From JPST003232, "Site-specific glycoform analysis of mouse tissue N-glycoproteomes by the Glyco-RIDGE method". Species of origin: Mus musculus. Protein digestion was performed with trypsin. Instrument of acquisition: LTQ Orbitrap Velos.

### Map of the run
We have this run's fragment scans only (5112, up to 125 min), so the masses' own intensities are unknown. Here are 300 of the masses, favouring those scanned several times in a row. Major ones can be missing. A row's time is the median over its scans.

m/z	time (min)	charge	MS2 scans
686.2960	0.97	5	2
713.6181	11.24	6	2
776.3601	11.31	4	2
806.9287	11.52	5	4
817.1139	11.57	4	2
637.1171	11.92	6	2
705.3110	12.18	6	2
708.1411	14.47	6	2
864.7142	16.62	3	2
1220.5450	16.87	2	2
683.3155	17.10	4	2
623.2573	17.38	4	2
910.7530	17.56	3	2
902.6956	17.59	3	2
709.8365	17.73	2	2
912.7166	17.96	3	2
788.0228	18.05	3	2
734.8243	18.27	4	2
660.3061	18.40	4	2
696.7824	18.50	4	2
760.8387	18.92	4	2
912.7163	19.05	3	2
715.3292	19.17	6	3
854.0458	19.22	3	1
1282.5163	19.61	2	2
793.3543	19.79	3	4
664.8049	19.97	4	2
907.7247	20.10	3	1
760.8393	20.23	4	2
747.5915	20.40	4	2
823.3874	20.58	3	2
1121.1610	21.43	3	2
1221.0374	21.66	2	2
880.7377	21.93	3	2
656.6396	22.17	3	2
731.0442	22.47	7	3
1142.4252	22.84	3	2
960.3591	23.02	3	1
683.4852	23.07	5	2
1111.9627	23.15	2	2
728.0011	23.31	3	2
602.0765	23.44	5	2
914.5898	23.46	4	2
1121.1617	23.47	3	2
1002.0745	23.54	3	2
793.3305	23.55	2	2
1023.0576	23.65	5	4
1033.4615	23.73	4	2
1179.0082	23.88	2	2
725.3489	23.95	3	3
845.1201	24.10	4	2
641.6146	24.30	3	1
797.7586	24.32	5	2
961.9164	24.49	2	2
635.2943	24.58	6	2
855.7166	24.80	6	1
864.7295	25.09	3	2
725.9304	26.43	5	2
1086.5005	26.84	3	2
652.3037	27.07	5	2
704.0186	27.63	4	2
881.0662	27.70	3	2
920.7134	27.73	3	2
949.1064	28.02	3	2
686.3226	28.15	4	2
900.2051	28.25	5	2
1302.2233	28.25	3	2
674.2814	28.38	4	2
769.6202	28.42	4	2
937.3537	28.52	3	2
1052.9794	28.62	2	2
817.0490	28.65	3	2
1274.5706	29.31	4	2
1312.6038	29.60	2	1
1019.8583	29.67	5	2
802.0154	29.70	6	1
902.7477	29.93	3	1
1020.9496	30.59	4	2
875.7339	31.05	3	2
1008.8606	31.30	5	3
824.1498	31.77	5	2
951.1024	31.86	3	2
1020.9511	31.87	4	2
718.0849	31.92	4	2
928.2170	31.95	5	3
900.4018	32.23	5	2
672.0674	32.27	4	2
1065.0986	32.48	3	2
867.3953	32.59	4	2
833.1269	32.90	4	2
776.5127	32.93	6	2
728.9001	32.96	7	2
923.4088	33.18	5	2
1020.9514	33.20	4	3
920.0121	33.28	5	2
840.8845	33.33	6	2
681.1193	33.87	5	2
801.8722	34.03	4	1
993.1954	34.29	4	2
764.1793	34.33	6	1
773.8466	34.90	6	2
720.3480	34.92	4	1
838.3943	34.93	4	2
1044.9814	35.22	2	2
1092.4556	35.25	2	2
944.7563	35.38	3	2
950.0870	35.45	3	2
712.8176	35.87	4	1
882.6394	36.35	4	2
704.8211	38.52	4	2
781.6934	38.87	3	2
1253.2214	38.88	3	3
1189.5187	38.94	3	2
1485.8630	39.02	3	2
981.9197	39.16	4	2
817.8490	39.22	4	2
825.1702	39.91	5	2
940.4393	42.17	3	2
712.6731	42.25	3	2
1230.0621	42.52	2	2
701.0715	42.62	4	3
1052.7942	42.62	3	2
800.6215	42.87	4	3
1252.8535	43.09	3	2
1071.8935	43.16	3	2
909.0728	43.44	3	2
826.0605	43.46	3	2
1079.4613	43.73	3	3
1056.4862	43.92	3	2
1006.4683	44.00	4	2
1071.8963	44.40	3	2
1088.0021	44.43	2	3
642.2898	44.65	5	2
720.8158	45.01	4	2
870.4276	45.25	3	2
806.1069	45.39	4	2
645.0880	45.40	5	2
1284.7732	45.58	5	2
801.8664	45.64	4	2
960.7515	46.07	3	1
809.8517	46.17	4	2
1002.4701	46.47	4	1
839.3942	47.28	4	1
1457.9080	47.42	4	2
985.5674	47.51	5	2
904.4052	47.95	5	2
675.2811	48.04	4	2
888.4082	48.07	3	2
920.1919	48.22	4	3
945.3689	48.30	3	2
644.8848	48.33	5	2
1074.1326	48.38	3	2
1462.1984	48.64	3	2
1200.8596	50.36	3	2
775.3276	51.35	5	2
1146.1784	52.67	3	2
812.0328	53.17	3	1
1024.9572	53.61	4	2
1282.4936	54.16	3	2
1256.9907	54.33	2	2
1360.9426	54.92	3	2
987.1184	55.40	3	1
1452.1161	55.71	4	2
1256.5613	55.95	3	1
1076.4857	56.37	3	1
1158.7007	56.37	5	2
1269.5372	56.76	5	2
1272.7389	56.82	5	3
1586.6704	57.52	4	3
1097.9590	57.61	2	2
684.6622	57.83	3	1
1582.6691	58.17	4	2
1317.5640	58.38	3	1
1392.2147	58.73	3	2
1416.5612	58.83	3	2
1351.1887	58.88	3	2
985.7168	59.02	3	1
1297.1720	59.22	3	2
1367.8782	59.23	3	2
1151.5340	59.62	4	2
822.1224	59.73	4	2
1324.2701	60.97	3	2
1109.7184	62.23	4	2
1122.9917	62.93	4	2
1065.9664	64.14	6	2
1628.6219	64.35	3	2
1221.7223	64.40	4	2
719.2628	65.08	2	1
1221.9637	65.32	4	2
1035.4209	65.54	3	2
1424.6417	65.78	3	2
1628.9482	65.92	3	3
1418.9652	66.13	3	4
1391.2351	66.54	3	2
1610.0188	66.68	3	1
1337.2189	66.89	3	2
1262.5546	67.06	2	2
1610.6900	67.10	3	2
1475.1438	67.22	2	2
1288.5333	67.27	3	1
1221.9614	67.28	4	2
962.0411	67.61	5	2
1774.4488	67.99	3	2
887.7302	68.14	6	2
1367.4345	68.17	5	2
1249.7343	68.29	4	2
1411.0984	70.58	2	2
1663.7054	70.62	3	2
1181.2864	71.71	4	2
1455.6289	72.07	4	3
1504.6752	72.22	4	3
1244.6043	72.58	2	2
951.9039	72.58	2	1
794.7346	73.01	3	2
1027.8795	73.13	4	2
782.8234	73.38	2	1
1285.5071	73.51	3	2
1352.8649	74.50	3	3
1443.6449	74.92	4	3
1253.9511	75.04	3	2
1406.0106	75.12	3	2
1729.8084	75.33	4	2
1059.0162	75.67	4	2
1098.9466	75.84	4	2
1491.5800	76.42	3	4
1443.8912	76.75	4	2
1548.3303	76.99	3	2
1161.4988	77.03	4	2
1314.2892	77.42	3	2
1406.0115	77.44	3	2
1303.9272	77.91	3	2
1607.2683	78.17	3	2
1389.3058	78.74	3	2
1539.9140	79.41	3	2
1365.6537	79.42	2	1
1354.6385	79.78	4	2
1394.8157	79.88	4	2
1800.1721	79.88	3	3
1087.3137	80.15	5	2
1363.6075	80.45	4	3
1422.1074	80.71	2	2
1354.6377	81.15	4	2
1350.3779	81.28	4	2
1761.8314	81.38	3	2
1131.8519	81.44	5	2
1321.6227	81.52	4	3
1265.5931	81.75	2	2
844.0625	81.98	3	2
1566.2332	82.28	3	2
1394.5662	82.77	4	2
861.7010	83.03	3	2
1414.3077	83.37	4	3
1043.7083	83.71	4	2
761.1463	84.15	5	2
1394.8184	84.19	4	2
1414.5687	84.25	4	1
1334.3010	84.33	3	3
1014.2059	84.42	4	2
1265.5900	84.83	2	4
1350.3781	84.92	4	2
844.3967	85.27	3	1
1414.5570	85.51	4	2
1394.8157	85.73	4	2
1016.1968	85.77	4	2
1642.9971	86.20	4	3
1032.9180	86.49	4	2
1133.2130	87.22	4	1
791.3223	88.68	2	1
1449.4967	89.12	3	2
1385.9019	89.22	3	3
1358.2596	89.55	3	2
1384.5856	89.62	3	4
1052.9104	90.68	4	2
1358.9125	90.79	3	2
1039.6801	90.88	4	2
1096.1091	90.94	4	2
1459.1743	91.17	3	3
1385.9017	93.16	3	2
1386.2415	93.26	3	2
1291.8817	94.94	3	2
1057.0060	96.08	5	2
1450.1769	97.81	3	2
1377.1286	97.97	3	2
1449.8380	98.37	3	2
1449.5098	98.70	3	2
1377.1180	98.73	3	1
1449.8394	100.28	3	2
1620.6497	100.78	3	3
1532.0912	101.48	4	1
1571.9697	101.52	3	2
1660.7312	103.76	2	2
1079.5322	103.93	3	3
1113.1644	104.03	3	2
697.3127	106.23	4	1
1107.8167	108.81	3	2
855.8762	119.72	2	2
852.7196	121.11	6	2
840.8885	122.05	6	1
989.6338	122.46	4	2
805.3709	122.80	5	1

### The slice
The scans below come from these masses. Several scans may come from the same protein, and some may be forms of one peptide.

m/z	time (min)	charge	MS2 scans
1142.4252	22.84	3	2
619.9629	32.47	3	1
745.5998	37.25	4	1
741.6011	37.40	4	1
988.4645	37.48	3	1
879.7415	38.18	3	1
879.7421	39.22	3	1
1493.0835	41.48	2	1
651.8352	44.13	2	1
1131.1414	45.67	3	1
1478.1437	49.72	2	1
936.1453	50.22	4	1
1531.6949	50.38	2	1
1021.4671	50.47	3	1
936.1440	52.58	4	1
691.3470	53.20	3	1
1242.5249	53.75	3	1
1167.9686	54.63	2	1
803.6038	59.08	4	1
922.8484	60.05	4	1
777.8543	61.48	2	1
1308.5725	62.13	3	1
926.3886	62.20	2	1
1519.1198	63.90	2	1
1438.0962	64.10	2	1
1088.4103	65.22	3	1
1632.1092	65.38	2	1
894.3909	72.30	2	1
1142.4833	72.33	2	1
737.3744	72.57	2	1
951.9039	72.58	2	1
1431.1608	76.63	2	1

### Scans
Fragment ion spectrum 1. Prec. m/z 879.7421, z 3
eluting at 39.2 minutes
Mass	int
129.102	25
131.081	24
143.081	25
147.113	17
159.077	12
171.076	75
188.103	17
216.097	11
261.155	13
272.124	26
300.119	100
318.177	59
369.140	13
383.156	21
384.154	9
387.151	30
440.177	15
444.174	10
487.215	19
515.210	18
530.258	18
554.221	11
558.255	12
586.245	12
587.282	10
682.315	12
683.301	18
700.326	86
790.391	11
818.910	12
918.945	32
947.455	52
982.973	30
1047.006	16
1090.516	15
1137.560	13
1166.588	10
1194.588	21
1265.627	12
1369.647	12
Interpretation: GTP[+15.9949]GESGAAGP[+15.9949]SGPIGSRGPSGAP[+15.9949]GPDGNK
Chance of being right: 70%
Runners-up: other 30%
Identified fragments:
300.119	int. P[+15.9949]GE
700.326	y7+
171.076	int. P[+15.9949]G
318.177	y3+
947.455	y21++
918.945	y20++
387.151	int. P[+15.9949]GES
982.973	y22++
272.124	b3+
129.102	y1-H2O+
143.081	int. AA
131.081	y2++
383.156	int. P[+15.9949]GPD
515.210	int. P[+15.9949]GESGA
683.301	y7-NH3+
530.258	y5+
147.113	y1+
1047.006	y24++
440.177	b5-H2O+
1090.516	y25++
261.155	y2+
682.315	y7-H2O+
1369.647	y15+
159.077	b2+
818.910	y18++
216.097	int. SGA
790.391	y17++
554.221	int. P[+15.9949]GPDGN
444.174	int. P[+15.9949]GESG
587.282	y6+
384.154	int. PDGN

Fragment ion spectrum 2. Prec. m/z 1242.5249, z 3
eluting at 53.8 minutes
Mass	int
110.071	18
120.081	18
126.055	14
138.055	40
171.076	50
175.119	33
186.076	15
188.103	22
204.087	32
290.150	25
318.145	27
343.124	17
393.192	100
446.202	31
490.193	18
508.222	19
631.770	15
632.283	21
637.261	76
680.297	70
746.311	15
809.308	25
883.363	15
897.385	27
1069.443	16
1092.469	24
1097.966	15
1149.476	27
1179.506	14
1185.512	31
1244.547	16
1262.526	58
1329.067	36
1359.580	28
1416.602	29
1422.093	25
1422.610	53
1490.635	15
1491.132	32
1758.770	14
Interpretation: GDP[+15.9949]GFQGAHGEP[+15.9949]GSRGEP[+15.9949]GEP[+15.9949]GTAGPP[+15.9949]GPSVGDEDSMR
Chance of being right: 35%
Runners-up: other 65%
Identified fragments:
393.192	y3+
637.261	y5+
680.297	y13++
1262.526	y12+
171.076	int. P[+15.9949]G
1329.067	y27++
175.119	y1+
1491.132	y30++ M+1
446.202	int. P[+15.9949]GFQ
1416.602	y14+
1359.580	y13+
318.145	int. P[+15.9949]GF
1149.476	y11+
809.308	y7+
1422.093	y29++
1092.469	y10+
508.222	y4+
120.081	immonium F
110.071	immonium H
490.193	b5+
343.124	b4+
1069.443	b11+
1490.635	y30++
631.770	y12++
746.311	b8+
883.363	b9+
1758.770	y18+

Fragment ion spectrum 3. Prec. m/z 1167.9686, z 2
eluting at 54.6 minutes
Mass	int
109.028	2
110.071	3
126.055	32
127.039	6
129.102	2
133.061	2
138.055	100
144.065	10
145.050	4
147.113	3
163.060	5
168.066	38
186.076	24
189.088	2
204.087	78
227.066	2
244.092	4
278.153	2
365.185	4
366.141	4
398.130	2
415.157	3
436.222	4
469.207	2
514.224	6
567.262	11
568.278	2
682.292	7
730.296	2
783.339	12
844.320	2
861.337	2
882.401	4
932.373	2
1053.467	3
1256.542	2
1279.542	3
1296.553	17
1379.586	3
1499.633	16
Interpretation: DQGNVTDMASMK, glycosylated (about 1038 Da of glycan, composition uncertain)
Chance of being right: 90%
Runners-up: none found
Identified fragments:
138.055	HexNAc fragment oxonium
204.087	HexNAc oxonium
168.066	HexNAc-2H2O oxonium
186.076	HexNAc-H2O oxonium
1296.553	Y0+
1499.633	Y1+
783.339	y7+
567.262	y5+
144.065	HexNAc fragment oxonium
682.292	y6+
514.224	b5+
366.141	HexHexNAc oxonium
436.222	y4+
365.185	y3+
882.401	y8+
244.092	b2+
147.113	y1+
1053.467	y10+
415.157	b4+
278.153	y2+
861.337	b8+
844.320	b8-NH3+
932.373	b9+
730.296	b7+
129.102	y1-H2O+
398.130	b4-NH3+
227.066	b2-NH3+

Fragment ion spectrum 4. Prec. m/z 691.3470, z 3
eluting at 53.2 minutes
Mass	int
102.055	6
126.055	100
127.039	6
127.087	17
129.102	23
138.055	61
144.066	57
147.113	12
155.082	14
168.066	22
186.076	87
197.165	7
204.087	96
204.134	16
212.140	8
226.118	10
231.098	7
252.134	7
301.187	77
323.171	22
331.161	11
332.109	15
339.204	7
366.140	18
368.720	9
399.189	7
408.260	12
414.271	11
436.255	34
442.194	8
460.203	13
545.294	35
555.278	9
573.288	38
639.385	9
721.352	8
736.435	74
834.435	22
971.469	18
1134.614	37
Interpretation: no peptide assigned

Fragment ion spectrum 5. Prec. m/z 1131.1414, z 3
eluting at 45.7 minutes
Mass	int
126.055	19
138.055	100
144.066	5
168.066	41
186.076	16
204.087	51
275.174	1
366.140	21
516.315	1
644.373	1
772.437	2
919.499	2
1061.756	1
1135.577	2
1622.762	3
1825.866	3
Interpretation: SSANQSEFQQQIQK with an N-glycan of about 1769 Da, composition not settled
Chance of being right: 90%
Runners-up: none found
Identified fragments:
138.055	HexNAc fragment oxonium
204.087	HexNAc oxonium
168.066	HexNAc-2H2O oxonium
366.140	HexHexNAc oxonium
186.076	HexNAc-H2O oxonium
144.066	HexNAc fragment oxonium
1825.866	Y1+
1622.762	Y0+
919.499	y7+
772.437	y6+
1135.577	y9+
644.373	y5+
516.315	y4+
275.174	y2+

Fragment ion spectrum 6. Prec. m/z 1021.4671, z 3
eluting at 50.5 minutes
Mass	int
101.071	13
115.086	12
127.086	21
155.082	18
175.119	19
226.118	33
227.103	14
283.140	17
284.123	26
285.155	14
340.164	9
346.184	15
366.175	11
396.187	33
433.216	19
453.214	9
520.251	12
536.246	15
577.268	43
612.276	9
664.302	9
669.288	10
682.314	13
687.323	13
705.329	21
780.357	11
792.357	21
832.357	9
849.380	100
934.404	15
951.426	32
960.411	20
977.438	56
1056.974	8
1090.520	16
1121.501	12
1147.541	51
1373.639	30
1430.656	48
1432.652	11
Interpretation: GPQGPSGQAGNP[+15.9949]GPQGTQGPEGLQGSQGSSGNR
Chance of being right: 70%
Runners-up: other 30%
Identified fragments:
849.380	y9+
977.438	y10+
1147.541	y12+
1430.656	y15+
577.268	y6+
226.118	int. PQ
396.187	int. P[+15.9949]GPQ
951.426	b11+
1373.639	y14+
284.123	int. GPE
792.357	y8+
127.086	a2+
705.329	y7+
960.411	y10-NH3+
433.216	y4+
175.119	y1+
155.082	b2+
283.140	b3+
1090.520	y11+
346.184	y3+
934.404	b11-NH3+
227.103	int. PE
687.323	y14++
101.071	immonium Q
520.251	y5+
1121.501	b13+
780.357	b9+
340.164	b4+
832.357	y9-NH3+

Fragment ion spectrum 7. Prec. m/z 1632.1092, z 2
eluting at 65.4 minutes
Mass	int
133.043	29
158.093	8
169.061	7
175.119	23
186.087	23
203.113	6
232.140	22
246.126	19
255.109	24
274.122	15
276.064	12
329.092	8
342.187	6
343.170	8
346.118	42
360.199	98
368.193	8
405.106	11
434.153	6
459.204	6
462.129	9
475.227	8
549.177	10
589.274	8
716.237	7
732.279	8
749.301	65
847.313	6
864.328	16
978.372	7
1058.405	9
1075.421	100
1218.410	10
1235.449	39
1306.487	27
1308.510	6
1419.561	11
Interpretation: GQC[+57.0215]IC[+57.0215]DEGFTGEDC[+57.0215]SQLAC[+57.0215]PNDC[+57.0215]NDQGR
Chance of being right: 99%
Runners-up: none found
Identified fragments:
1075.421	y9+
360.199	y3+
749.301	y6+
346.118	b3+
1235.449	y10+
133.043	immonium C(cam)
1306.487	y11+
175.119	y1+
186.087	b2+
232.140	y2+
246.126	int. C[+57.0215]I-CO
864.328	y7+
274.122	int. C[+57.0215]I
276.064	int. C[+57.0215]D
1419.561	y12+
405.106	int. C[+57.0215]DE
549.177	int. C[+57.0215]IC[+57.0215]D
1218.410	y10-NH3+
462.129	int. C[+57.0215]DEG
1058.405	y9-NH3+
475.227	y4+
589.274	y5+
158.093	a2+
732.279	y6-NH3+
343.170	y3-NH3+
329.092	b3-NH3+
978.372	y8+
169.061	b2-NH3+
434.153	int. C[+57.0215]IC[+57.0215]
459.204	b4+
342.187	y3-H2O+

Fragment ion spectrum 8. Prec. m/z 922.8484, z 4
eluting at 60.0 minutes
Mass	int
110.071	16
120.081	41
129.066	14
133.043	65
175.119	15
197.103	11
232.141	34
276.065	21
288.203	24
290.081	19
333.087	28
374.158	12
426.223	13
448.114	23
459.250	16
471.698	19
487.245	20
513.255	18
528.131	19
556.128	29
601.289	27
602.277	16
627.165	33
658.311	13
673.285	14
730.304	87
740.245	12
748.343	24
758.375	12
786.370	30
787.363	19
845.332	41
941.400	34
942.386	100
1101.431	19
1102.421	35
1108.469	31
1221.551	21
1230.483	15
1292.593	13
Interpretation: GRC[+57.0215]LNGQC[+57.0215]EC[+57.0215]DDGFTGADC[+57.0215]GDLQC[+57.0215]PN[+0.9840]GC[+57.0215]SGHGR
Chance of being right: 90%
Runners-up: none found
Identified fragments:
942.386	y9+
730.304	y7+
133.043	immonium C(cam)
120.081	immonium F
845.332	y8+
1102.421	y10+
232.141	y2+
786.370	b7+
333.087	int. DC[+57.0215]G
601.289	b5+
448.114	int. C[+57.0215]DDG
276.065	int. C[+57.0215]D
487.245	b4+
471.698	y9++
290.081	int. C[+57.0215]E
513.255	y5+
459.250	a4+
110.071	immonium H
1230.483	y11+
175.119	y1+
673.285	y6+
129.066	int. GA
426.223	y4+
658.311	b6+
758.375	a7+
374.158	b3+
197.103	b2-NH3+

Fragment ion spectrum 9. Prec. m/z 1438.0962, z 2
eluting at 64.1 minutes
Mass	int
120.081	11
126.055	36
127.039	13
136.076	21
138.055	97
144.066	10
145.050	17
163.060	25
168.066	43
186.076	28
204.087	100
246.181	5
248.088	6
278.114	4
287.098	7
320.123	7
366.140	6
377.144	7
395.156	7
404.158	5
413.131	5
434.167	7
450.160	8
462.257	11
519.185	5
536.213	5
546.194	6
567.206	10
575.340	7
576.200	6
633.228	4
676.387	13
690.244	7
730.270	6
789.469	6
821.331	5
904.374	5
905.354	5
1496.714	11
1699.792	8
Interpretation: EADDYN[+1378.4757]LTISEVK
Chance of being right: 90%
Runners-up: none found
Identified fragments:
204.087	HexNAc oxonium
138.055	HexNAc fragment oxonium
168.066	HexNAc-2H2O oxonium
186.076	HexNAc-H2O oxonium
136.076	immonium Y
676.387	y6+
462.257	y4+
1496.714	Y0+
144.066	HexNAc fragment oxonium
1699.792	Y1+
575.340	y5+
366.140	HexHexNAc oxonium
789.469	y7+
246.181	y2+
904.374	b8-H2O+
905.354	b8-NH3+
821.331	b7+
413.131	b4-H2O+
278.114	int. YN

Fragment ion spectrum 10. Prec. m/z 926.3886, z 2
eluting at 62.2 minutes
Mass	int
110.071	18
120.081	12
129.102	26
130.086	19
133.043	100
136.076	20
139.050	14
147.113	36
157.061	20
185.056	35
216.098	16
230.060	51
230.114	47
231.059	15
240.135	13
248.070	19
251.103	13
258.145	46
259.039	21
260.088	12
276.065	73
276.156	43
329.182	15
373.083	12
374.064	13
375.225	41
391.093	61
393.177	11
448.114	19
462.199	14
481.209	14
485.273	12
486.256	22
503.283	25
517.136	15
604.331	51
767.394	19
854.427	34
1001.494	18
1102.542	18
Interpretation: C[+57.0215]DDGSSQTFSYTQVEK
Chance of being right: 99%
Runners-up: none found
Identified fragments:
133.043	a1+
276.065	b2+
391.093	b3+
604.331	y5+
230.114	int. QT
258.145	y2-H2O+
276.156	y2+
375.225	y3+
147.113	y1+
854.427	y7+
129.102	y1-H2O+
503.283	y4+
486.256	y4-NH3+
136.076	immonium Y
448.114	b4+
248.070	a2+
767.394	y6+
130.086	y1-NH3+
1001.494	y8+
1102.542	y9+
216.098	int. SQ
231.059	int. DD
329.182	int. TQV
517.136	b5-H2O+
251.103	int. SY
485.273	y4-H2O+
120.081	immonium F
373.083	b3-H2O+
260.088	int. DGS
393.177	int. YTQ

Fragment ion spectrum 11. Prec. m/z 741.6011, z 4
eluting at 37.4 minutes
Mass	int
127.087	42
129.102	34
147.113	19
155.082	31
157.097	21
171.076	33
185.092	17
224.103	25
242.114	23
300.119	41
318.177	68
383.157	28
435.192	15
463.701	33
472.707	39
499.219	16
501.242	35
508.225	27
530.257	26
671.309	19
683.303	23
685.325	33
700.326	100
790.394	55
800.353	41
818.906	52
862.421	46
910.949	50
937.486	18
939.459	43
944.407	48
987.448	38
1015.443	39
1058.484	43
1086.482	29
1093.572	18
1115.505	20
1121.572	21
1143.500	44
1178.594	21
Interpretation: GERGTP[+15.9949]GESGAAGPSGPIGSRGPSGAP[+15.9949]GPDGNK
Chance of being right: 40%
Runners-up: other 60%
Identified fragments:
700.326	y7+
318.177	y3+
790.394	y17++
818.906	y18++
910.949	y20++
944.407	b10+
862.421	y19++
1143.500	b13+
1058.484	a12+
939.459	y21++
127.087	int. GP-CO
300.119	int. P[+15.9949]GE
800.353	b8+
472.707	b10++
1015.443	b11+
987.448	a11+
501.242	b5+
129.102	y1-H2O+
463.701	b10-H2O++
171.076	int. P[+15.9949]G
685.325	y15++
155.082	int. GP
1086.482	b12+
383.157	int. P[+15.9949]GPD
508.225	b11++
530.257	y5+
224.103	int. GPS-H2O
242.114	int. GPS
683.303	y7-NH3+
157.097	int. PS-CO
1115.505	a13+
147.113	y1+
671.309	b7+
185.092	int. PS
499.219	b11-H2O++
435.192	b9-H2O++

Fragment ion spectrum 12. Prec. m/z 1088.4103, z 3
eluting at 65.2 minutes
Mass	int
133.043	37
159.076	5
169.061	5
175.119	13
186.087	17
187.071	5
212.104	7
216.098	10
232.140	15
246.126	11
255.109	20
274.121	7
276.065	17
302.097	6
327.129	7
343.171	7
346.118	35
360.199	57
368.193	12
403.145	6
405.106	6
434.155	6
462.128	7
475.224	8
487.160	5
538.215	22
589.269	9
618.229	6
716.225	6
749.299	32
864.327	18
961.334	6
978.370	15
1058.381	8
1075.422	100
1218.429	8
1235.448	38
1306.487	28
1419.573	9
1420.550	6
The same neutral mass as scan 7, in a different charge state and at about the same time. The peaks in common include that scan's y5+, y6+, y7+, y8+, y9+, y10+, y11+ and y12+.
Interpretation: GQC[+57.0215]IC[+57.0215]DEGFTGEDC[+57.0215]SQLAC[+57.0215]PNDC[+57.0215]NDQGR
Chance of being right: 99%
Runners-up: none found
Identified fragments:
1075.422	y9+
360.199	y3+
1235.448	y10+
133.043	immonium C(cam)
346.118	b3+
749.299	y6+
1306.487	y11+
538.215	y9++
864.327	y7+
186.087	b2+
276.065	int. C[+57.0215]D
232.140	y2+
978.370	y8+
175.119	y1+
246.126	int. C[+57.0215]I-CO
216.098	int. SQ
589.269	y5+
1419.573	y12+
475.224	y4+
1218.429	y10-NH3+
274.121	int. C[+57.0215]I
212.104	int. PN
327.129	int. PND
343.171	y3-NH3+
462.128	int. C[+57.0215]DEG
716.225	int. PNDC[+57.0215]ND
961.334	y8-NH3+
434.155	int. C[+57.0215]IC[+57.0215]
302.097	int. DEG
618.229	y10++
403.145	int. TGED
405.106	int. C[+57.0215]DE
487.160	int. C[+57.0215]PND
169.061	b2-NH3+
187.071	int. EG
159.076	int. TG

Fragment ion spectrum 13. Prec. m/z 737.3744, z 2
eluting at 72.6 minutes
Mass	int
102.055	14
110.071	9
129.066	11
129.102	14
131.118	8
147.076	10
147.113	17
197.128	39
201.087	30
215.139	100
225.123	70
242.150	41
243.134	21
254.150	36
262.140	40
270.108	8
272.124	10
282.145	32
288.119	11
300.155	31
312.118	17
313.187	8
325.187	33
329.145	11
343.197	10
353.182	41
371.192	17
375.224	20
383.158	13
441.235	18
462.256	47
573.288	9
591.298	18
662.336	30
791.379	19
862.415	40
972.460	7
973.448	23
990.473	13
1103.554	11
Interpretation: ELGALQAEAESLDK
Chance of being right: 99%
Runners-up: none found
Identified fragments:
215.139	a2+
225.123	b2-H2O+
462.256	y4+
242.150	int. LQ
353.182	b4-H2O+
262.140	y2+
862.415	y8+
282.145	b3-H2O+
300.155	b3+
662.336	y6+
201.087	int. AE
973.448	y9-NH3+
243.134	b2+
375.224	y3+
791.379	y7+
591.298	y5+
371.192	b4+
147.113	y1+
102.055	a1+
129.102	y1-H2O+
990.473	y9+
129.066	int. GA
288.119	int. AES
1103.554	y10+
329.145	int. QAE
343.197	a4+
272.124	int. AEA
573.288	y5-H2O+
270.108	int. AES-H2O
313.187	int. ALQ
972.460	y9-H2O+

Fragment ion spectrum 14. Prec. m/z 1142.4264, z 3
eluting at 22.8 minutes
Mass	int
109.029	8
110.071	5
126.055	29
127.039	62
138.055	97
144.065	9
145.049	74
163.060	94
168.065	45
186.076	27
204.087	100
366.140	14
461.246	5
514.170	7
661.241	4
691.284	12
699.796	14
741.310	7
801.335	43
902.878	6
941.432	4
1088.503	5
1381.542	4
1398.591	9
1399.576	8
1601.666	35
Interpretation: SEC[+57.0215]HFYN[+2026.6870]GTQR
Chance of being right: 90%
Runners-up: none found
Identified fragments:
204.087	HexNAc oxonium
138.055	HexNAc fragment oxonium
168.065	HexNAc-2H2O oxonium
801.335	Y1++
1601.666	Y1+
186.076	HexNAc-H2O oxonium
699.796	Y0++
366.140	HexHexNAc oxonium
1398.591	Y0+
144.065	HexNAc fragment oxonium
514.170	b4+
902.878	Y2++
110.071	immonium H
461.246	y4+
661.241	b5+

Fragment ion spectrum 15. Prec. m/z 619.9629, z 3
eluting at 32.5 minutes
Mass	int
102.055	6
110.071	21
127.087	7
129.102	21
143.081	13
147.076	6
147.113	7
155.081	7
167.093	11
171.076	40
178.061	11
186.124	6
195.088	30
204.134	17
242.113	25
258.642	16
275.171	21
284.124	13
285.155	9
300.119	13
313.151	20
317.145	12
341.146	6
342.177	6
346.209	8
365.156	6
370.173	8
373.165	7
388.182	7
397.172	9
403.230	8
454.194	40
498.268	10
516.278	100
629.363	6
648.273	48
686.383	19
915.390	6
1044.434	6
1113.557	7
Interpretation: GHP[+15.9949]GP[+15.9949]P[+15.9949]GPP[+15.9949]GEQGLP[+15.9949]GAAGK
Chance of being right: 75%
Runners-up: other 25%
Identified fragments:
516.278	y6+
648.273	b7+
171.076	int. P[+15.9949]G
454.194	int. P[+15.9949]GP[+15.9949]P[+15.9949]G
195.088	b2+
242.113	int. P[+15.9949]GA
129.102	y1-H2O+
275.171	y3+
110.071	immonium H
313.151	int. P[+15.9949]GAA
686.383	y8+
204.134	y2+
258.642	y6++
143.081	int. AA
284.124	int. P[+15.9949]GP[+15.9949]
300.119	int. P[+15.9949]GE
167.093	a2+
397.172	int. P[+15.9949]GP[+15.9949]P[+15.9949]
403.230	y5+
370.173	int. P[+15.9949]GAAG
346.209	y4+
373.165	b8++
127.087	int. GP-CO
155.081	int. GP
147.113	y1+
1113.557	y12+
1044.434	b11+
186.124	y2-H2O+
102.055	immonium E
915.390	b10+
365.156	b4+
629.363	y7+
341.146	int. GP[+15.9949]P[+15.9949]G

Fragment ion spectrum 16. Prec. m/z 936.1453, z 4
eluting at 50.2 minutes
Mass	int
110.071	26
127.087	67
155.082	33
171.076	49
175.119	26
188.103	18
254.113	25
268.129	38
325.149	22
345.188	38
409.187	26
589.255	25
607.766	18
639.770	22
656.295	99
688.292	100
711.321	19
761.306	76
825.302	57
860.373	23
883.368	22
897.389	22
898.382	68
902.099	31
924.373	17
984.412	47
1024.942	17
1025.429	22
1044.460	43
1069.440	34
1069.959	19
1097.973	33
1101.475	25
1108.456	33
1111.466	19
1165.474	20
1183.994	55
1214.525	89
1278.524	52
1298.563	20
Interpretation: GDP[+15.9949]GFQGAHGEP[+15.9949]GSRGEP[+15.9949]GEP[+15.9949]GTAGPP[+15.9949]GPSVGDEDSM[+15.9949]R
Chance of being right: 35%
Runners-up: other 65%
Identified fragments:
688.292	y13++
656.295	y13-CH4SO++
1214.525	y12-CH4SO+
761.306	y7-CH4SO+
825.302	y7+
1183.994	b25++
1278.524	y12+
984.412	b20++
1044.460	y10-CH4SO+
268.129	int. GPP[+15.9949]
345.188	y3-CH4SO+
1069.440	b11+
1108.456	y10+
110.071	immonium H
175.119	y1+
409.187	y3+
1101.475	y11-CH4SO+
589.255	y5-CH4SO+
860.373	y8-CH4SO+
639.770	y12++
883.368	b9+
325.149	int. GPP[+15.9949]G
1165.474	y11+
1111.466	b23-NH3++
607.766	y12-CH4SO++
924.373	y8+

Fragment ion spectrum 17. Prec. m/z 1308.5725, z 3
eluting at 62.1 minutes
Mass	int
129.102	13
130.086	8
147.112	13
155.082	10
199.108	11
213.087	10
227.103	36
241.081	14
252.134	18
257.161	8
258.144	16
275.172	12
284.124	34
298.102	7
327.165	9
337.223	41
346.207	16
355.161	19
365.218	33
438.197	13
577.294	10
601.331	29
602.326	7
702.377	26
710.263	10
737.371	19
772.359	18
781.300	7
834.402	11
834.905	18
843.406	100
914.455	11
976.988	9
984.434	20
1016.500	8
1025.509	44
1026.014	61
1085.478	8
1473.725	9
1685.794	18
Interpretation: [-17.0265]-QGEEPEGATESTGNQESC[+57.0215]PPGIPDTGSASRPDTPGTAQK
Chance of being right: 90%
Runners-up: none found
Identified fragments:
843.406	y17++
1026.014	y21++ M+1
1025.509	y21++
227.103	int. EP
284.124	int. PEG
365.218	int. PPGI
601.331	y6+
702.377	y7+
737.371	y15++
355.161	int. PEGA
834.905	y17-NH3++
252.134	int. PPG
1685.794	y17+
346.207	y3+
258.144	y2-NH3+
147.112	y1+
129.102	y1-H2O+
275.172	y2+
834.402	y17-H2O++
914.455	y9+
199.108	int. TP
577.294	int. PPGIPD
710.263	b7+
155.082	int. PG
213.087	int. PD
976.988	y20++
1473.725	y15+
327.165	int. PGTA
130.086	y1-NH3+
257.161	y2-H2O+
1016.500	y21-H2O++
781.300	b8+
298.102	b3+

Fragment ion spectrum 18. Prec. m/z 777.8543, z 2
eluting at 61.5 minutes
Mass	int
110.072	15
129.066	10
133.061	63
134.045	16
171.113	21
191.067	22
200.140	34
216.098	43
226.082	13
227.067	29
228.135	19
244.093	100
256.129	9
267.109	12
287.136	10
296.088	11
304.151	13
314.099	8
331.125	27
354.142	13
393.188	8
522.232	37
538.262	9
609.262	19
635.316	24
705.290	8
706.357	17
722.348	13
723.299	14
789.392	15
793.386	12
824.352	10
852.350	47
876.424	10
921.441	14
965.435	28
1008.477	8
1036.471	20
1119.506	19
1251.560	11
Interpretation: DQSPASHEIATNLGD
Chance of being right: 99%
Runners-up: none found
Identified fragments:
244.093	b2+
852.350	b8+
216.098	a2+
522.232	int. PASHE
200.140	int. NL-CO
227.067	b2-NH3+
965.435	b9+
331.125	b3+
635.316	int. PASHEI
191.067	y2+
171.113	int. LG
1036.471	b10+
1119.506	b11-H2O+
228.135	int. NL
134.045	y1+
110.072	immonium H
226.082	b2-H2O+
354.142	int. SHE
304.151	y3+
267.109	int. HE
1251.560	b12+
287.136	int. ATN
824.352	a8+
256.129	int. SPA
393.188	int. PASH
705.290	b7-H2O+
314.099	b3-NH3+
1008.477	a10+

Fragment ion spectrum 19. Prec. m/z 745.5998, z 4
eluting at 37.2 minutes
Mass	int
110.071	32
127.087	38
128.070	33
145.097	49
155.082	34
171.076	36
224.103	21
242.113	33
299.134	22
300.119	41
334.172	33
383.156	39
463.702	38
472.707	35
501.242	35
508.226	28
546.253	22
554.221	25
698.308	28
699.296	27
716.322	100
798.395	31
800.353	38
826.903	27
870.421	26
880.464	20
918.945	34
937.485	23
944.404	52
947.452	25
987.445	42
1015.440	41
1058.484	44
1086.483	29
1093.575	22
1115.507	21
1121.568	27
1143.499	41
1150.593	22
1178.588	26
Interpretation: GERGTP[+15.9949]GESGAAGPSGPIGSRGPSGAP[+15.9949]GP[+15.9949]DGNK
Chance of being right: 40%
Runners-up: other 60%
Identified fragments:
716.322	y7+
944.404	b10+
1058.484	a12+
987.445	a11+
1015.440	b11+
300.119	int. P[+15.9949]GE
1143.499	b13+
800.353	b8+
127.087	int. GP-CO
463.702	b10-H2O++
171.076	int. P[+15.9949]G
472.707	b10++
501.242	b5+
155.082	int. GP
918.945	y20++
242.113	int. GPS
798.395	y17++
1086.483	b12+
508.226	b11++
698.308	y7-H2O+
699.296	y7-NH3+
826.903	y18++
870.421	y19++
947.452	y21++
546.253	y5+
299.134	b6-NH3++
1115.507	a13+
224.103	int. GPS-H2O

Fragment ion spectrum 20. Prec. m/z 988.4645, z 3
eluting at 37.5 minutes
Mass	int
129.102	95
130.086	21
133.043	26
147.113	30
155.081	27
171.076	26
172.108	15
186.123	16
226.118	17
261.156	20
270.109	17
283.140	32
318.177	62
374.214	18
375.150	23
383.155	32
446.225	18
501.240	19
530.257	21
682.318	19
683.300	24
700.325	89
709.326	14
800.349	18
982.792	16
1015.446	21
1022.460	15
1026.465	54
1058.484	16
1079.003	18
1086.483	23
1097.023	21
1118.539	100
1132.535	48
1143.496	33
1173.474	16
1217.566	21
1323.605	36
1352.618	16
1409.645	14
Interpretation: GERGTP[+15.9949]GESGAAGPSGPIGSRGPSGAP[+15.9949]GPDGNK
Chance of being right: 40%
Runners-up: other 60%
Identified fragments:
129.102	y1-H2O+
700.325	y7+
318.177	y3+
1132.535	b26++
1323.605	b30++
1143.496	b13+
383.155	int. P[+15.9949]GPD
147.113	y1+
155.081	int. GP
171.076	int. P[+15.9949]G
683.300	y7-NH3+
1086.483	b12+
530.257	y5+
1217.566	b28++
130.086	y1-NH3+
1015.446	b11+
1097.023	b25++
261.156	y2+
682.318	y7-H2O+
501.240	b5+
800.349	b8+
226.118	int. AGP
270.109	int. GPD
1352.618	y15-NH3+
982.792	p-NH3+++
1058.484	a12+

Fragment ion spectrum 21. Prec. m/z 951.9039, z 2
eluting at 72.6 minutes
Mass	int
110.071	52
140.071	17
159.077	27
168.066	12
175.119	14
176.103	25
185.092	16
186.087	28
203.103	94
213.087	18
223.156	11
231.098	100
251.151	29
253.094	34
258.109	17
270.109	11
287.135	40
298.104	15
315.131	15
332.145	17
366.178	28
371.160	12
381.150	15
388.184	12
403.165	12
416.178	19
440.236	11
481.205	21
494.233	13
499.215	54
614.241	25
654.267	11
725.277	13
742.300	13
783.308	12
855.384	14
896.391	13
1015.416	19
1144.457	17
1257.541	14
Interpretation: TETGQELEC[+57.0215]LQDHLDD
Chance of being right: 99%
Runners-up: none found
Identified fragments:
231.098	b2+
203.103	a2+
499.215	y4+
110.071	immonium H
287.135	int. TGQ
253.094	int. DH
251.151	int. HL
366.178	int. DHL
186.087	int. GQ
159.077	int. TG
614.241	y5+
481.205	y4-H2O+
1015.416	y8+
416.178	int. ETGQ
213.087	b2-H2O+
258.109	int. QE
1144.457	y9+
332.145	b3+
315.131	int. GQE
381.150	int. QDH
855.384	y7+
1257.541	y10+
742.300	y6+
494.233	int. LQDH
725.277	y6-NH3+
371.160	b4-H2O+
403.165	int. LEC[+57.0215]
223.156	int. HL-CO

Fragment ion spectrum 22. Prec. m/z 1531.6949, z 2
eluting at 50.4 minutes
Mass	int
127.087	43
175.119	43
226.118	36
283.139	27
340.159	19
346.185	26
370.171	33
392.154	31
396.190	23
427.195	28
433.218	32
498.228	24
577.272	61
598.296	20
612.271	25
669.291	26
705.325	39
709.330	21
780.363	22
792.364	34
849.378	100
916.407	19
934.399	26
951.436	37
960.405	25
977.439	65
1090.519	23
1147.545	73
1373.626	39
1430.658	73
Interpretation: GPQGPSGQAGNP[+15.9949]GPQGTQGPEGLQGSQGSSGNR
Chance of being right: 65%
Runners-up: other 35%
Identified fragments:
849.378	y9+
1430.658	y15+
1147.545	y12+
977.439	y10+
577.272	y6+
127.087	a2+
175.119	y1+
705.325	y7+
1373.626	y14+
951.436	b11+
226.118	int. PQ
792.364	y8+
370.171	int. QGPS
433.218	y4+
283.139	b3+
346.185	y3+
934.399	b11-NH3+
960.405	y10-NH3+
498.228	int. PSGQAG
396.190	int. P[+15.9949]GPQ
1090.519	y11+
780.363	b9+
709.330	b8+
340.159	b4+

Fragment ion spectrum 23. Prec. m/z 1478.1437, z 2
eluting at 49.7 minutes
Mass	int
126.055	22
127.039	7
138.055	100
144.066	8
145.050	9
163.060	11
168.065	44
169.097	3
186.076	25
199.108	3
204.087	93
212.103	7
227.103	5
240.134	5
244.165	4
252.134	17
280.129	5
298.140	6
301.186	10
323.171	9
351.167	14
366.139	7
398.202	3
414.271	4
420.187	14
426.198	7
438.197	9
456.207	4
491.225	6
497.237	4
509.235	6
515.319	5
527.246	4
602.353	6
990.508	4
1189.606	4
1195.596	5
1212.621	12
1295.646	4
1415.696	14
Interpretation: no confident match

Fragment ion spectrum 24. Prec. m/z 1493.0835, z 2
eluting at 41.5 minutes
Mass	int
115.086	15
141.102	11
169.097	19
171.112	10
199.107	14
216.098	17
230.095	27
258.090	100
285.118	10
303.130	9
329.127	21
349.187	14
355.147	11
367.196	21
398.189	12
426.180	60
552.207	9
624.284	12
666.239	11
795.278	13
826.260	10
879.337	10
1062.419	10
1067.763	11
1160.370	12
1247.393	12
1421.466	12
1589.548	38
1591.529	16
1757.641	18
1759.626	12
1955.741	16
Interpretation: GSSQSSAPC[+57.0215]PAPTPAPASSSSSC[+57.0215]C[+57.0215]GGGC[+57.0215]C[+57.0215]R
Chance of being right: 90%
Runners-up: none found
Identified fragments:
426.180	int. APC[+57.0215]P
1589.548	y15+
329.127	int. APC[+57.0215]
367.196	int. PAPT
1757.641	y17+
1955.741	y19+
795.278	y15++
1160.370	y10+
1421.466	y13+
624.284	int. PC[+57.0215]PAPT
1247.393	y11+
666.239	y6+
826.260	y7+
285.118	int. SSQ-H2O
1062.419	y21++
879.337	y17++
552.207	y4+
303.130	int. SSQ

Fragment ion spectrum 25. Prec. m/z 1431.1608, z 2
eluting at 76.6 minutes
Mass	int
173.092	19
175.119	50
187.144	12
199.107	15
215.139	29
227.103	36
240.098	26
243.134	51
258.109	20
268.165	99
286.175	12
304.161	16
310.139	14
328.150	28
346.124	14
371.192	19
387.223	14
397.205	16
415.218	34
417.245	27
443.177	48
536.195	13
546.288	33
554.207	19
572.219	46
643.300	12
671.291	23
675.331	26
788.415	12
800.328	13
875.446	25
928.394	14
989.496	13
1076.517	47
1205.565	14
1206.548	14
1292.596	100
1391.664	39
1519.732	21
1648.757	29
Interpretation: ATLEQPETDEVEQVSESNSIEELER
Chance of being right: 99%
Runners-up: none found
Identified fragments:
1292.596	y11+
268.165	b3-H2O+
243.134	int. LE
175.119	y1+
443.177	int. PETD
1076.517	y9+
572.219	int. PETDE
1391.664	y12+
227.103	int. PE
415.218	b4+
546.288	y4+
215.139	int. TL
1648.757	y14+
328.150	int. PET
417.245	y3+
675.331	y5+
240.098	int. EQ-H2O
875.446	y7+
671.291	int. PETDEV
1519.732	y13+
258.109	int. EQ
173.092	b2+
371.192	int. LEQ
397.205	b4-H2O+
304.161	y2+
199.107	int. PE-CO
310.139	int. PET-H2O
346.124	int. ETD
387.223	a4+
1205.565	y10+
989.496	y8+
187.144	int. TL-CO
788.415	y6+
286.175	b3+

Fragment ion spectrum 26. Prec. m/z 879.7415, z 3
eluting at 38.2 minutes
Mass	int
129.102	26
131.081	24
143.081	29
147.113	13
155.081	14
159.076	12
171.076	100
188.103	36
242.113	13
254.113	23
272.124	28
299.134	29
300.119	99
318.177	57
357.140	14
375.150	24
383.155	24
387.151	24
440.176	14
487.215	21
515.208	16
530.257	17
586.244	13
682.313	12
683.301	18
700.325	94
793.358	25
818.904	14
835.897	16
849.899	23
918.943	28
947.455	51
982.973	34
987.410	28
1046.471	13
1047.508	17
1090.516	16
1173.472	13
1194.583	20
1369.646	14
Interpretation: GTP[+15.9949]GESGAAGP[+15.9949]SGPIGSRGPSGAP[+15.9949]GPDGNK
Chance of being right: 35%
Runners-up: other 65%
Identified fragments:
171.076	int. P[+15.9949]G
300.119	int. P[+15.9949]GE
700.325	y7+
318.177	y3+
947.455	y21++
982.973	y22++
143.081	int. AA
299.134	int. GPSG
272.124	b3+
918.943	y20++
129.102	y1-H2O+
387.151	int. P[+15.9949]GES
131.081	y2++
383.155	int. P[+15.9949]GPD
254.113	b3-H2O+
683.301	y7-NH3+
530.257	y5+
515.208	int. P[+15.9949]GESGA
1090.516	y25++
440.176	b5-H2O+
818.904	y18++
155.081	int. GP
1369.646	y15+
242.113	int. AGP[+15.9949]
147.113	y1+
682.313	y7-H2O+
159.076	b2+

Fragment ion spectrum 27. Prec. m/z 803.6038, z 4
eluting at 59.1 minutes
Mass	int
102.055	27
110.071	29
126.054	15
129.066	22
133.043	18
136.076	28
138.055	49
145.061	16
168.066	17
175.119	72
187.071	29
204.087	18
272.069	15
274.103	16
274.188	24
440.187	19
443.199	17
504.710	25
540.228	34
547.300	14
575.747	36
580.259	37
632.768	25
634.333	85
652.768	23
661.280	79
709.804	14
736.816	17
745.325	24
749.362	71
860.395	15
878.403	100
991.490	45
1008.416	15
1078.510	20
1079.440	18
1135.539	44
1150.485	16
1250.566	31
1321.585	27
Interpretation: GDGGRHPSDEAANGPASGEQADGSLEDSC[+57.0215]IVR
Chance of being right: 99%
Runners-up: none found
Identified fragments:
878.403	y7+
634.333	y5+
661.280	b14++
175.119	y1+
749.362	y6+
991.490	y8+
1135.539	y10+
580.259	b6+
575.747	b12++
540.228	b11++
1250.566	y11+
187.071	int. GE
110.071	immonium H
102.055	immonium E
504.710	b10++
632.768	b13++
745.325	b16++
274.188	y2+
652.768	b14-NH3++
1078.510	y9+
440.187	b9++
133.043	immonium C(cam)
1079.440	b11+
736.816	b16-NH3++
443.199	b5+
274.103	int. SGE
1150.485	b12+
145.061	a2+
860.395	y7-H2O+
1008.416	b10+
547.300	y4+
709.804	b15++

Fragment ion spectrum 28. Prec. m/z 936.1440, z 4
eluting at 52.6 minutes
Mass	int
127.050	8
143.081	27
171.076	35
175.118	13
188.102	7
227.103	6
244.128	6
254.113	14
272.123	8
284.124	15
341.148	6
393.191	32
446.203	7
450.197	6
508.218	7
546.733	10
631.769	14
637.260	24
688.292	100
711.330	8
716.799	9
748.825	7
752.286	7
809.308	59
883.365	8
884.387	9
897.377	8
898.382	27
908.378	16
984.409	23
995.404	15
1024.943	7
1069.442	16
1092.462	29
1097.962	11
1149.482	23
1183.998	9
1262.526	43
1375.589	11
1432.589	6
Interpretation: GDP[+15.9949]GFQGAHGEP[+15.9949]GSRGEP[+15.9949]GEP[+15.9949]GTAGP[+15.9949]P[+15.9949]GPSVGDEDSMR
Chance of being right: 35%
Runners-up: other 65%
Identified fragments:
688.292	y13++
809.308	y7+
1262.526	y12+
171.076	int. P[+15.9949]G
393.191	y3+
1092.462	y10+
143.081	int. P[+15.9949]G-CO
637.260	y5+
984.409	b20++
1149.482	y11+
908.378	y8+
284.124	int. GP[+15.9949]P[+15.9949]
995.404	y9+
631.769	y12++
254.113	int. P[+15.9949]GT-H2O
175.118	y1+
1375.589	y13+
546.733	y10++
716.799	y14++
1183.998	b25++
272.123	int. P[+15.9949]GT
883.365	b9+
508.218	y4+
446.203	int. P[+15.9949]GFQ
752.286	y6+
1432.589	y14+
227.103	int. P[+15.9949]P[+15.9949]
244.128	int. SVG

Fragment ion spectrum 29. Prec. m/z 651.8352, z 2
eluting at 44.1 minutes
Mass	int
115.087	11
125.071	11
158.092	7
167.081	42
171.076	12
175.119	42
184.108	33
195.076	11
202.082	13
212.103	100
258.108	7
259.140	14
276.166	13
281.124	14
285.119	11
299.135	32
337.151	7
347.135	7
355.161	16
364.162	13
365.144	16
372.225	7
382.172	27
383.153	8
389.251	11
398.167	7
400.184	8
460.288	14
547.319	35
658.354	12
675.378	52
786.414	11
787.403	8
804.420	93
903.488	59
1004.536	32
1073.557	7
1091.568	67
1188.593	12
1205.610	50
Interpretation: PNSTVEQSALTR
Chance of being right: 99%
Runners-up: none found
Identified fragments:
212.103	b2+
804.420	y7+
1091.568	y10+
903.488	y8+
675.378	y6+
1205.610	y11+
175.119	y1+
547.319	y5+
184.108	a2+
1004.536	y9+
299.135	b3+
382.172	b4-H2O+
281.124	b3-H2O+
460.288	y4+
259.140	y2-NH3+
276.166	y2+
202.082	int. NS
1188.593	y11-NH3+
658.354	y6-NH3+
786.414	y7-H2O+
195.076	b2-NH3+
389.251	y3+
383.153	b4-NH3+
400.184	b4+
158.092	y1-NH3+
372.225	y3-NH3+
1073.557	y10-H2O+
258.108	int. EQ

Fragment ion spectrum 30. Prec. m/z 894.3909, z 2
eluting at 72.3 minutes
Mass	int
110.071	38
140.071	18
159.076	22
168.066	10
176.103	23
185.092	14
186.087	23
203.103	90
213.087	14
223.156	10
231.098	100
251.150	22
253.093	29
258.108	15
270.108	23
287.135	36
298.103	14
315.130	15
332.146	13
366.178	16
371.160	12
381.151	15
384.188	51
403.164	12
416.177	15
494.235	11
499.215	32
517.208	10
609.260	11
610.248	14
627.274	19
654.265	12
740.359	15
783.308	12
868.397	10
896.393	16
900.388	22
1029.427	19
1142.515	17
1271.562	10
Compared with scan 21, this peptide measures about 115.03 Da lighter. The peaks in common include that scan's b2+ and b3+. Shifted by that mass: that scan's y4+ to 384.188 (y3+ here), y5+ to 499.215 (y4+ here), y6+ to 627.274 (y5+ here), y7+ to 740.359 (y6+ here), y8+ to 900.388 (y7+ here).
Interpretation: TETGQELEC[+57.0215]LQDHLD
Chance of being right: 99%
Runners-up: none found
Identified fragments:
231.098	b2+
203.103	a2+
384.188	y3+
110.071	immonium H
287.135	int. TGQ
499.215	y4+
253.093	int. DH
186.087	int. GQ
159.076	int. TG
251.150	int. HL
900.388	y7+
1029.427	y8+
627.274	y5+
1142.515	y9+
366.178	y3-H2O+
381.151	int. QDH
740.359	y6+
258.108	int. QE
416.177	int. ETGQ
315.130	int. GQE
610.248	y5-NH3+
213.087	b2-H2O+
332.146	b3+
371.160	b4-H2O+
403.164	int. LEC[+57.0215]
609.260	y5-H2O+
494.235	int. LQDH
1271.562	y10+
517.208	int. C[+57.0215]LQD
223.156	int. HL-CO

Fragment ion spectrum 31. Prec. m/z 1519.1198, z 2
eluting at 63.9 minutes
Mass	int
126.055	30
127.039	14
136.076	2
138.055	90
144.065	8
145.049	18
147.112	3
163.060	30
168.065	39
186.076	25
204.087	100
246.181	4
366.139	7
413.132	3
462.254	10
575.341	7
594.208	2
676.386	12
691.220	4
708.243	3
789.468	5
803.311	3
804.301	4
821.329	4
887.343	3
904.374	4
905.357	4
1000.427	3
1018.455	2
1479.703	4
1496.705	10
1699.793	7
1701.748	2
Interpretation: EADDYN[+1540.5285]LTISEVK
Chance of being right: 90%
Runners-up: none found
Identified fragments:
204.087	HexNAc oxonium
138.055	HexNAc fragment oxonium
168.065	HexNAc-2H2O oxonium
186.076	HexNAc-H2O oxonium
676.386	y6+
462.254	y4+
1496.705	Y0+
144.065	HexNAc fragment oxonium
575.341	y5+
1699.793	Y1+
366.139	HexHexNAc oxonium
789.468	y7+
905.357	b8-NH3+
246.181	y2+
821.329	b7+
904.374	b8-H2O+
804.301	b7-NH3+
691.220	b6-NH3+
803.311	b7-H2O+
147.112	y1+
413.132	b4-H2O+
708.243	b6+
594.208	b5+
136.076	immonium Y

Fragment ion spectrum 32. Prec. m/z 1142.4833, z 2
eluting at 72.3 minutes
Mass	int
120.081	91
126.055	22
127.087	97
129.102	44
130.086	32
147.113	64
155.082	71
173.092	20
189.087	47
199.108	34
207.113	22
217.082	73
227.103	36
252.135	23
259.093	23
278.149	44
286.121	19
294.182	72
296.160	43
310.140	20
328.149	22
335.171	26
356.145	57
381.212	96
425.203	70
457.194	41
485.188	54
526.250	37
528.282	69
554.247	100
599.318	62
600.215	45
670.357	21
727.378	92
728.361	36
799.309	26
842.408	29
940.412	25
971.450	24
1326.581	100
Interpretation: SEMGPPTEEPEEEDGAAFSFK
Chance of being right: 99%
Runners-up: none found
Identified fragments:
1326.581	y12+
554.247	int. PPTEE
127.087	int. GP-CO
381.212	y3+
727.378	y7+
120.081	immonium F
217.082	b2+
294.182	y2+
155.082	int. GP
425.203	int. PPTE
528.282	y4+
147.113	y1+
599.318	y5+
356.145	int. EEP
485.188	int. EEPE
189.087	a2+
600.215	int. PEEED
129.102	y1-H2O+
278.149	int. PPT-H2O
296.160	int. PPT
457.194	int. PTEE
227.103	int. EP
199.108	int. PT
130.086	y1-NH3+
842.408	y8+
940.412	y17++
971.450	y9+
259.093	int. EE
252.135	int. GPP
328.149	int. PTE
670.357	y6+
310.140	int. PTE-H2O
286.121	int. MGP

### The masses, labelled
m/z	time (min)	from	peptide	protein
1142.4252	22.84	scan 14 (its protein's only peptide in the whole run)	SEC[+57.0215]HFYN[+2026.6870]GTQR	H2-Eb1 (or a close relative) (rests on one peptide)
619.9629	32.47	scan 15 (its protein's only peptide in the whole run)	GHP[+15.9949]GP[+15.9949]P[+15.9949]GPP[+15.9949]GEQGLP[+15.9949]GAAGK (uncertain)	Col5a1 (or a close relative), if the peptide is right (rests on one peptide)
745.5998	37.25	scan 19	GERGTP[+15.9949]GESGAAGPSGPIGSRGPSGAP[+15.9949]GP[+15.9949]DGNK (only a guess)	Col1a2, if the peptide is right
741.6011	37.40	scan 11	GERGTP[+15.9949]GESGAAGPSGPIGSRGPSGAP[+15.9949]GPDGNK (only a guess)	Col1a2, if the peptide is right
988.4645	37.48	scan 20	GERGTP[+15.9949]GESGAAGPSGPIGSRGPSGAP[+15.9949]GPDGNK (only a guess)	Col1a2, if the peptide is right
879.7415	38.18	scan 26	GTP[+15.9949]GESGAAGP[+15.9949]SGPIGSRGPSGAP[+15.9949]GPDGNK (only a guess)	Col1a2, if the peptide is right
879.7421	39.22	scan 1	GTP[+15.9949]GESGAAGP[+15.9949]SGPIGSRGPSGAP[+15.9949]GPDGNK (uncertain)	Col1a2, if the peptide is right
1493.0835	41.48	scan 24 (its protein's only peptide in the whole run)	GSSQSSAPC[+57.0215]PAPTPAPASSSSSC[+57.0215]C[+57.0215]GGGC[+57.0215]C[+57.0215]R	Crct1 (rests on one peptide)
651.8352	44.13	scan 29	PNSTVEQSALTR	Lamb1
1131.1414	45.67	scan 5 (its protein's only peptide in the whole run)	SSANQSEFQQQIQK, glycosylated (about 1769 Da of glycan, composition uncertain)	Col6a5 (rests on one peptide)
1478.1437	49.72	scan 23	not assigned	-
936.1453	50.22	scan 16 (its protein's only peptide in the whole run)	GDP[+15.9949]GFQGAHGEP[+15.9949]GSRGEP[+15.9949]GEP[+15.9949]GTAGPP[+15.9949]GPSVGDEDSM[+15.9949]R (only a guess)	Col4a2, if the peptide is right (rests on one peptide)
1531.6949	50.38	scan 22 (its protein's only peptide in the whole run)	GPQGPSGQAGNP[+15.9949]GPQGTQGPEGLQGSQGSSGNR (uncertain)	Col6a5, if the peptide is right (rests on one peptide)
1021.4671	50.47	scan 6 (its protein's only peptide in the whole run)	GPQGPSGQAGNP[+15.9949]GPQGTQGPEGLQGSQGSSGNR (uncertain)	Col6a5, if the peptide is right (rests on one peptide)
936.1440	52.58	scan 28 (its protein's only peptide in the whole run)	GDP[+15.9949]GFQGAHGEP[+15.9949]GSRGEP[+15.9949]GEP[+15.9949]GTAGP[+15.9949]P[+15.9949]GPSVGDEDSMR (only a guess)	Col4a2, if the peptide is right (rests on one peptide)
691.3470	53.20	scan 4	not assigned	-
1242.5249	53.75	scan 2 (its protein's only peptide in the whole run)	GDP[+15.9949]GFQGAHGEP[+15.9949]GSRGEP[+15.9949]GEP[+15.9949]GTAGPP[+15.9949]GPSVGDEDSMR (only a guess)	Col4a2, if the peptide is right (rests on one peptide)
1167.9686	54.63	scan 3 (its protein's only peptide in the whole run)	DQGNVTDMASMK, glycosylated (about 1038 Da of glycan, composition uncertain)	Plbd1 (rests on one peptide)
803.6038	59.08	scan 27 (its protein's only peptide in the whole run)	GDGGRHPSDEAANGPASGEQADGSLEDSC[+57.0215]IVR	Smpd3 (rests on one peptide)
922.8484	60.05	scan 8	GRC[+57.0215]LNGQC[+57.0215]EC[+57.0215]DDGFTGADC[+57.0215]GDLQC[+57.0215]PN[+0.9840]GC[+57.0215]SGHGR	Tnc
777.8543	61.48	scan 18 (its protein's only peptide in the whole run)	DQSPASHEIATNLGD	Serpina1a (or a close relative) (rests on one peptide)
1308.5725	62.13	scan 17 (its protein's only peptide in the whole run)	[-17.0265]-QGEEPEGATESTGNQESC[+57.0215]PPGIPDTGSASRPDTPGTAQK	Ppp1r1a (rests on one peptide)
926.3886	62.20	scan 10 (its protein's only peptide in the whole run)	C[+57.0215]DDGSSQTFSYTQVEK	Muc5ac (rests on one peptide)
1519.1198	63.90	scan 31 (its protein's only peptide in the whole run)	EADDYN[+1540.5285]LTISEVK	Muc1 (rests on one peptide)
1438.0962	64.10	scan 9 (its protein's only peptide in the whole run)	EADDYN[+1378.4757]LTISEVK	Muc1 (rests on one peptide)
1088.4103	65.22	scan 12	GQC[+57.0215]IC[+57.0215]DEGFTGEDC[+57.0215]SQLAC[+57.0215]PNDC[+57.0215]NDQGR	Tnc
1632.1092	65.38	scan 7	GQC[+57.0215]IC[+57.0215]DEGFTGEDC[+57.0215]SQLAC[+57.0215]PNDC[+57.0215]NDQGR	Tnc
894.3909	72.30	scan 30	TETGQELEC[+57.0215]LQDHLD	Glg1
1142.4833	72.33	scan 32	SEMGPPTEEPEEEDGAAFSFK	Mxra7
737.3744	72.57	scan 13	ELGALQAEAESLDK	Lamb1
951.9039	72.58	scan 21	TETGQELEC[+57.0215]LQDHLDD	Glg1
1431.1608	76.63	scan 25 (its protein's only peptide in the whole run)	ATLEQPETDEVEQVSESNSIEELER	Slk (rests on one peptide)

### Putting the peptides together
- Scans 7, 8 and 12: 2 peptides of Tenascin (Tnc, Q80YX1). These scans cover residues 203-230 and 385-417 of its 2110 residues.
- Scans 13 and 29: 2 peptides of Laminin subunit beta-1 (Lamb1, P02469). These scans cover residues 1284-1297 and 1342-1353 of its 1786 residues.
- Scans 21 and 30: 2 peptides of Golgi apparatus protein 1 (Glg1, Q61543). These scans cover residues 647-662 of its 1175 residues.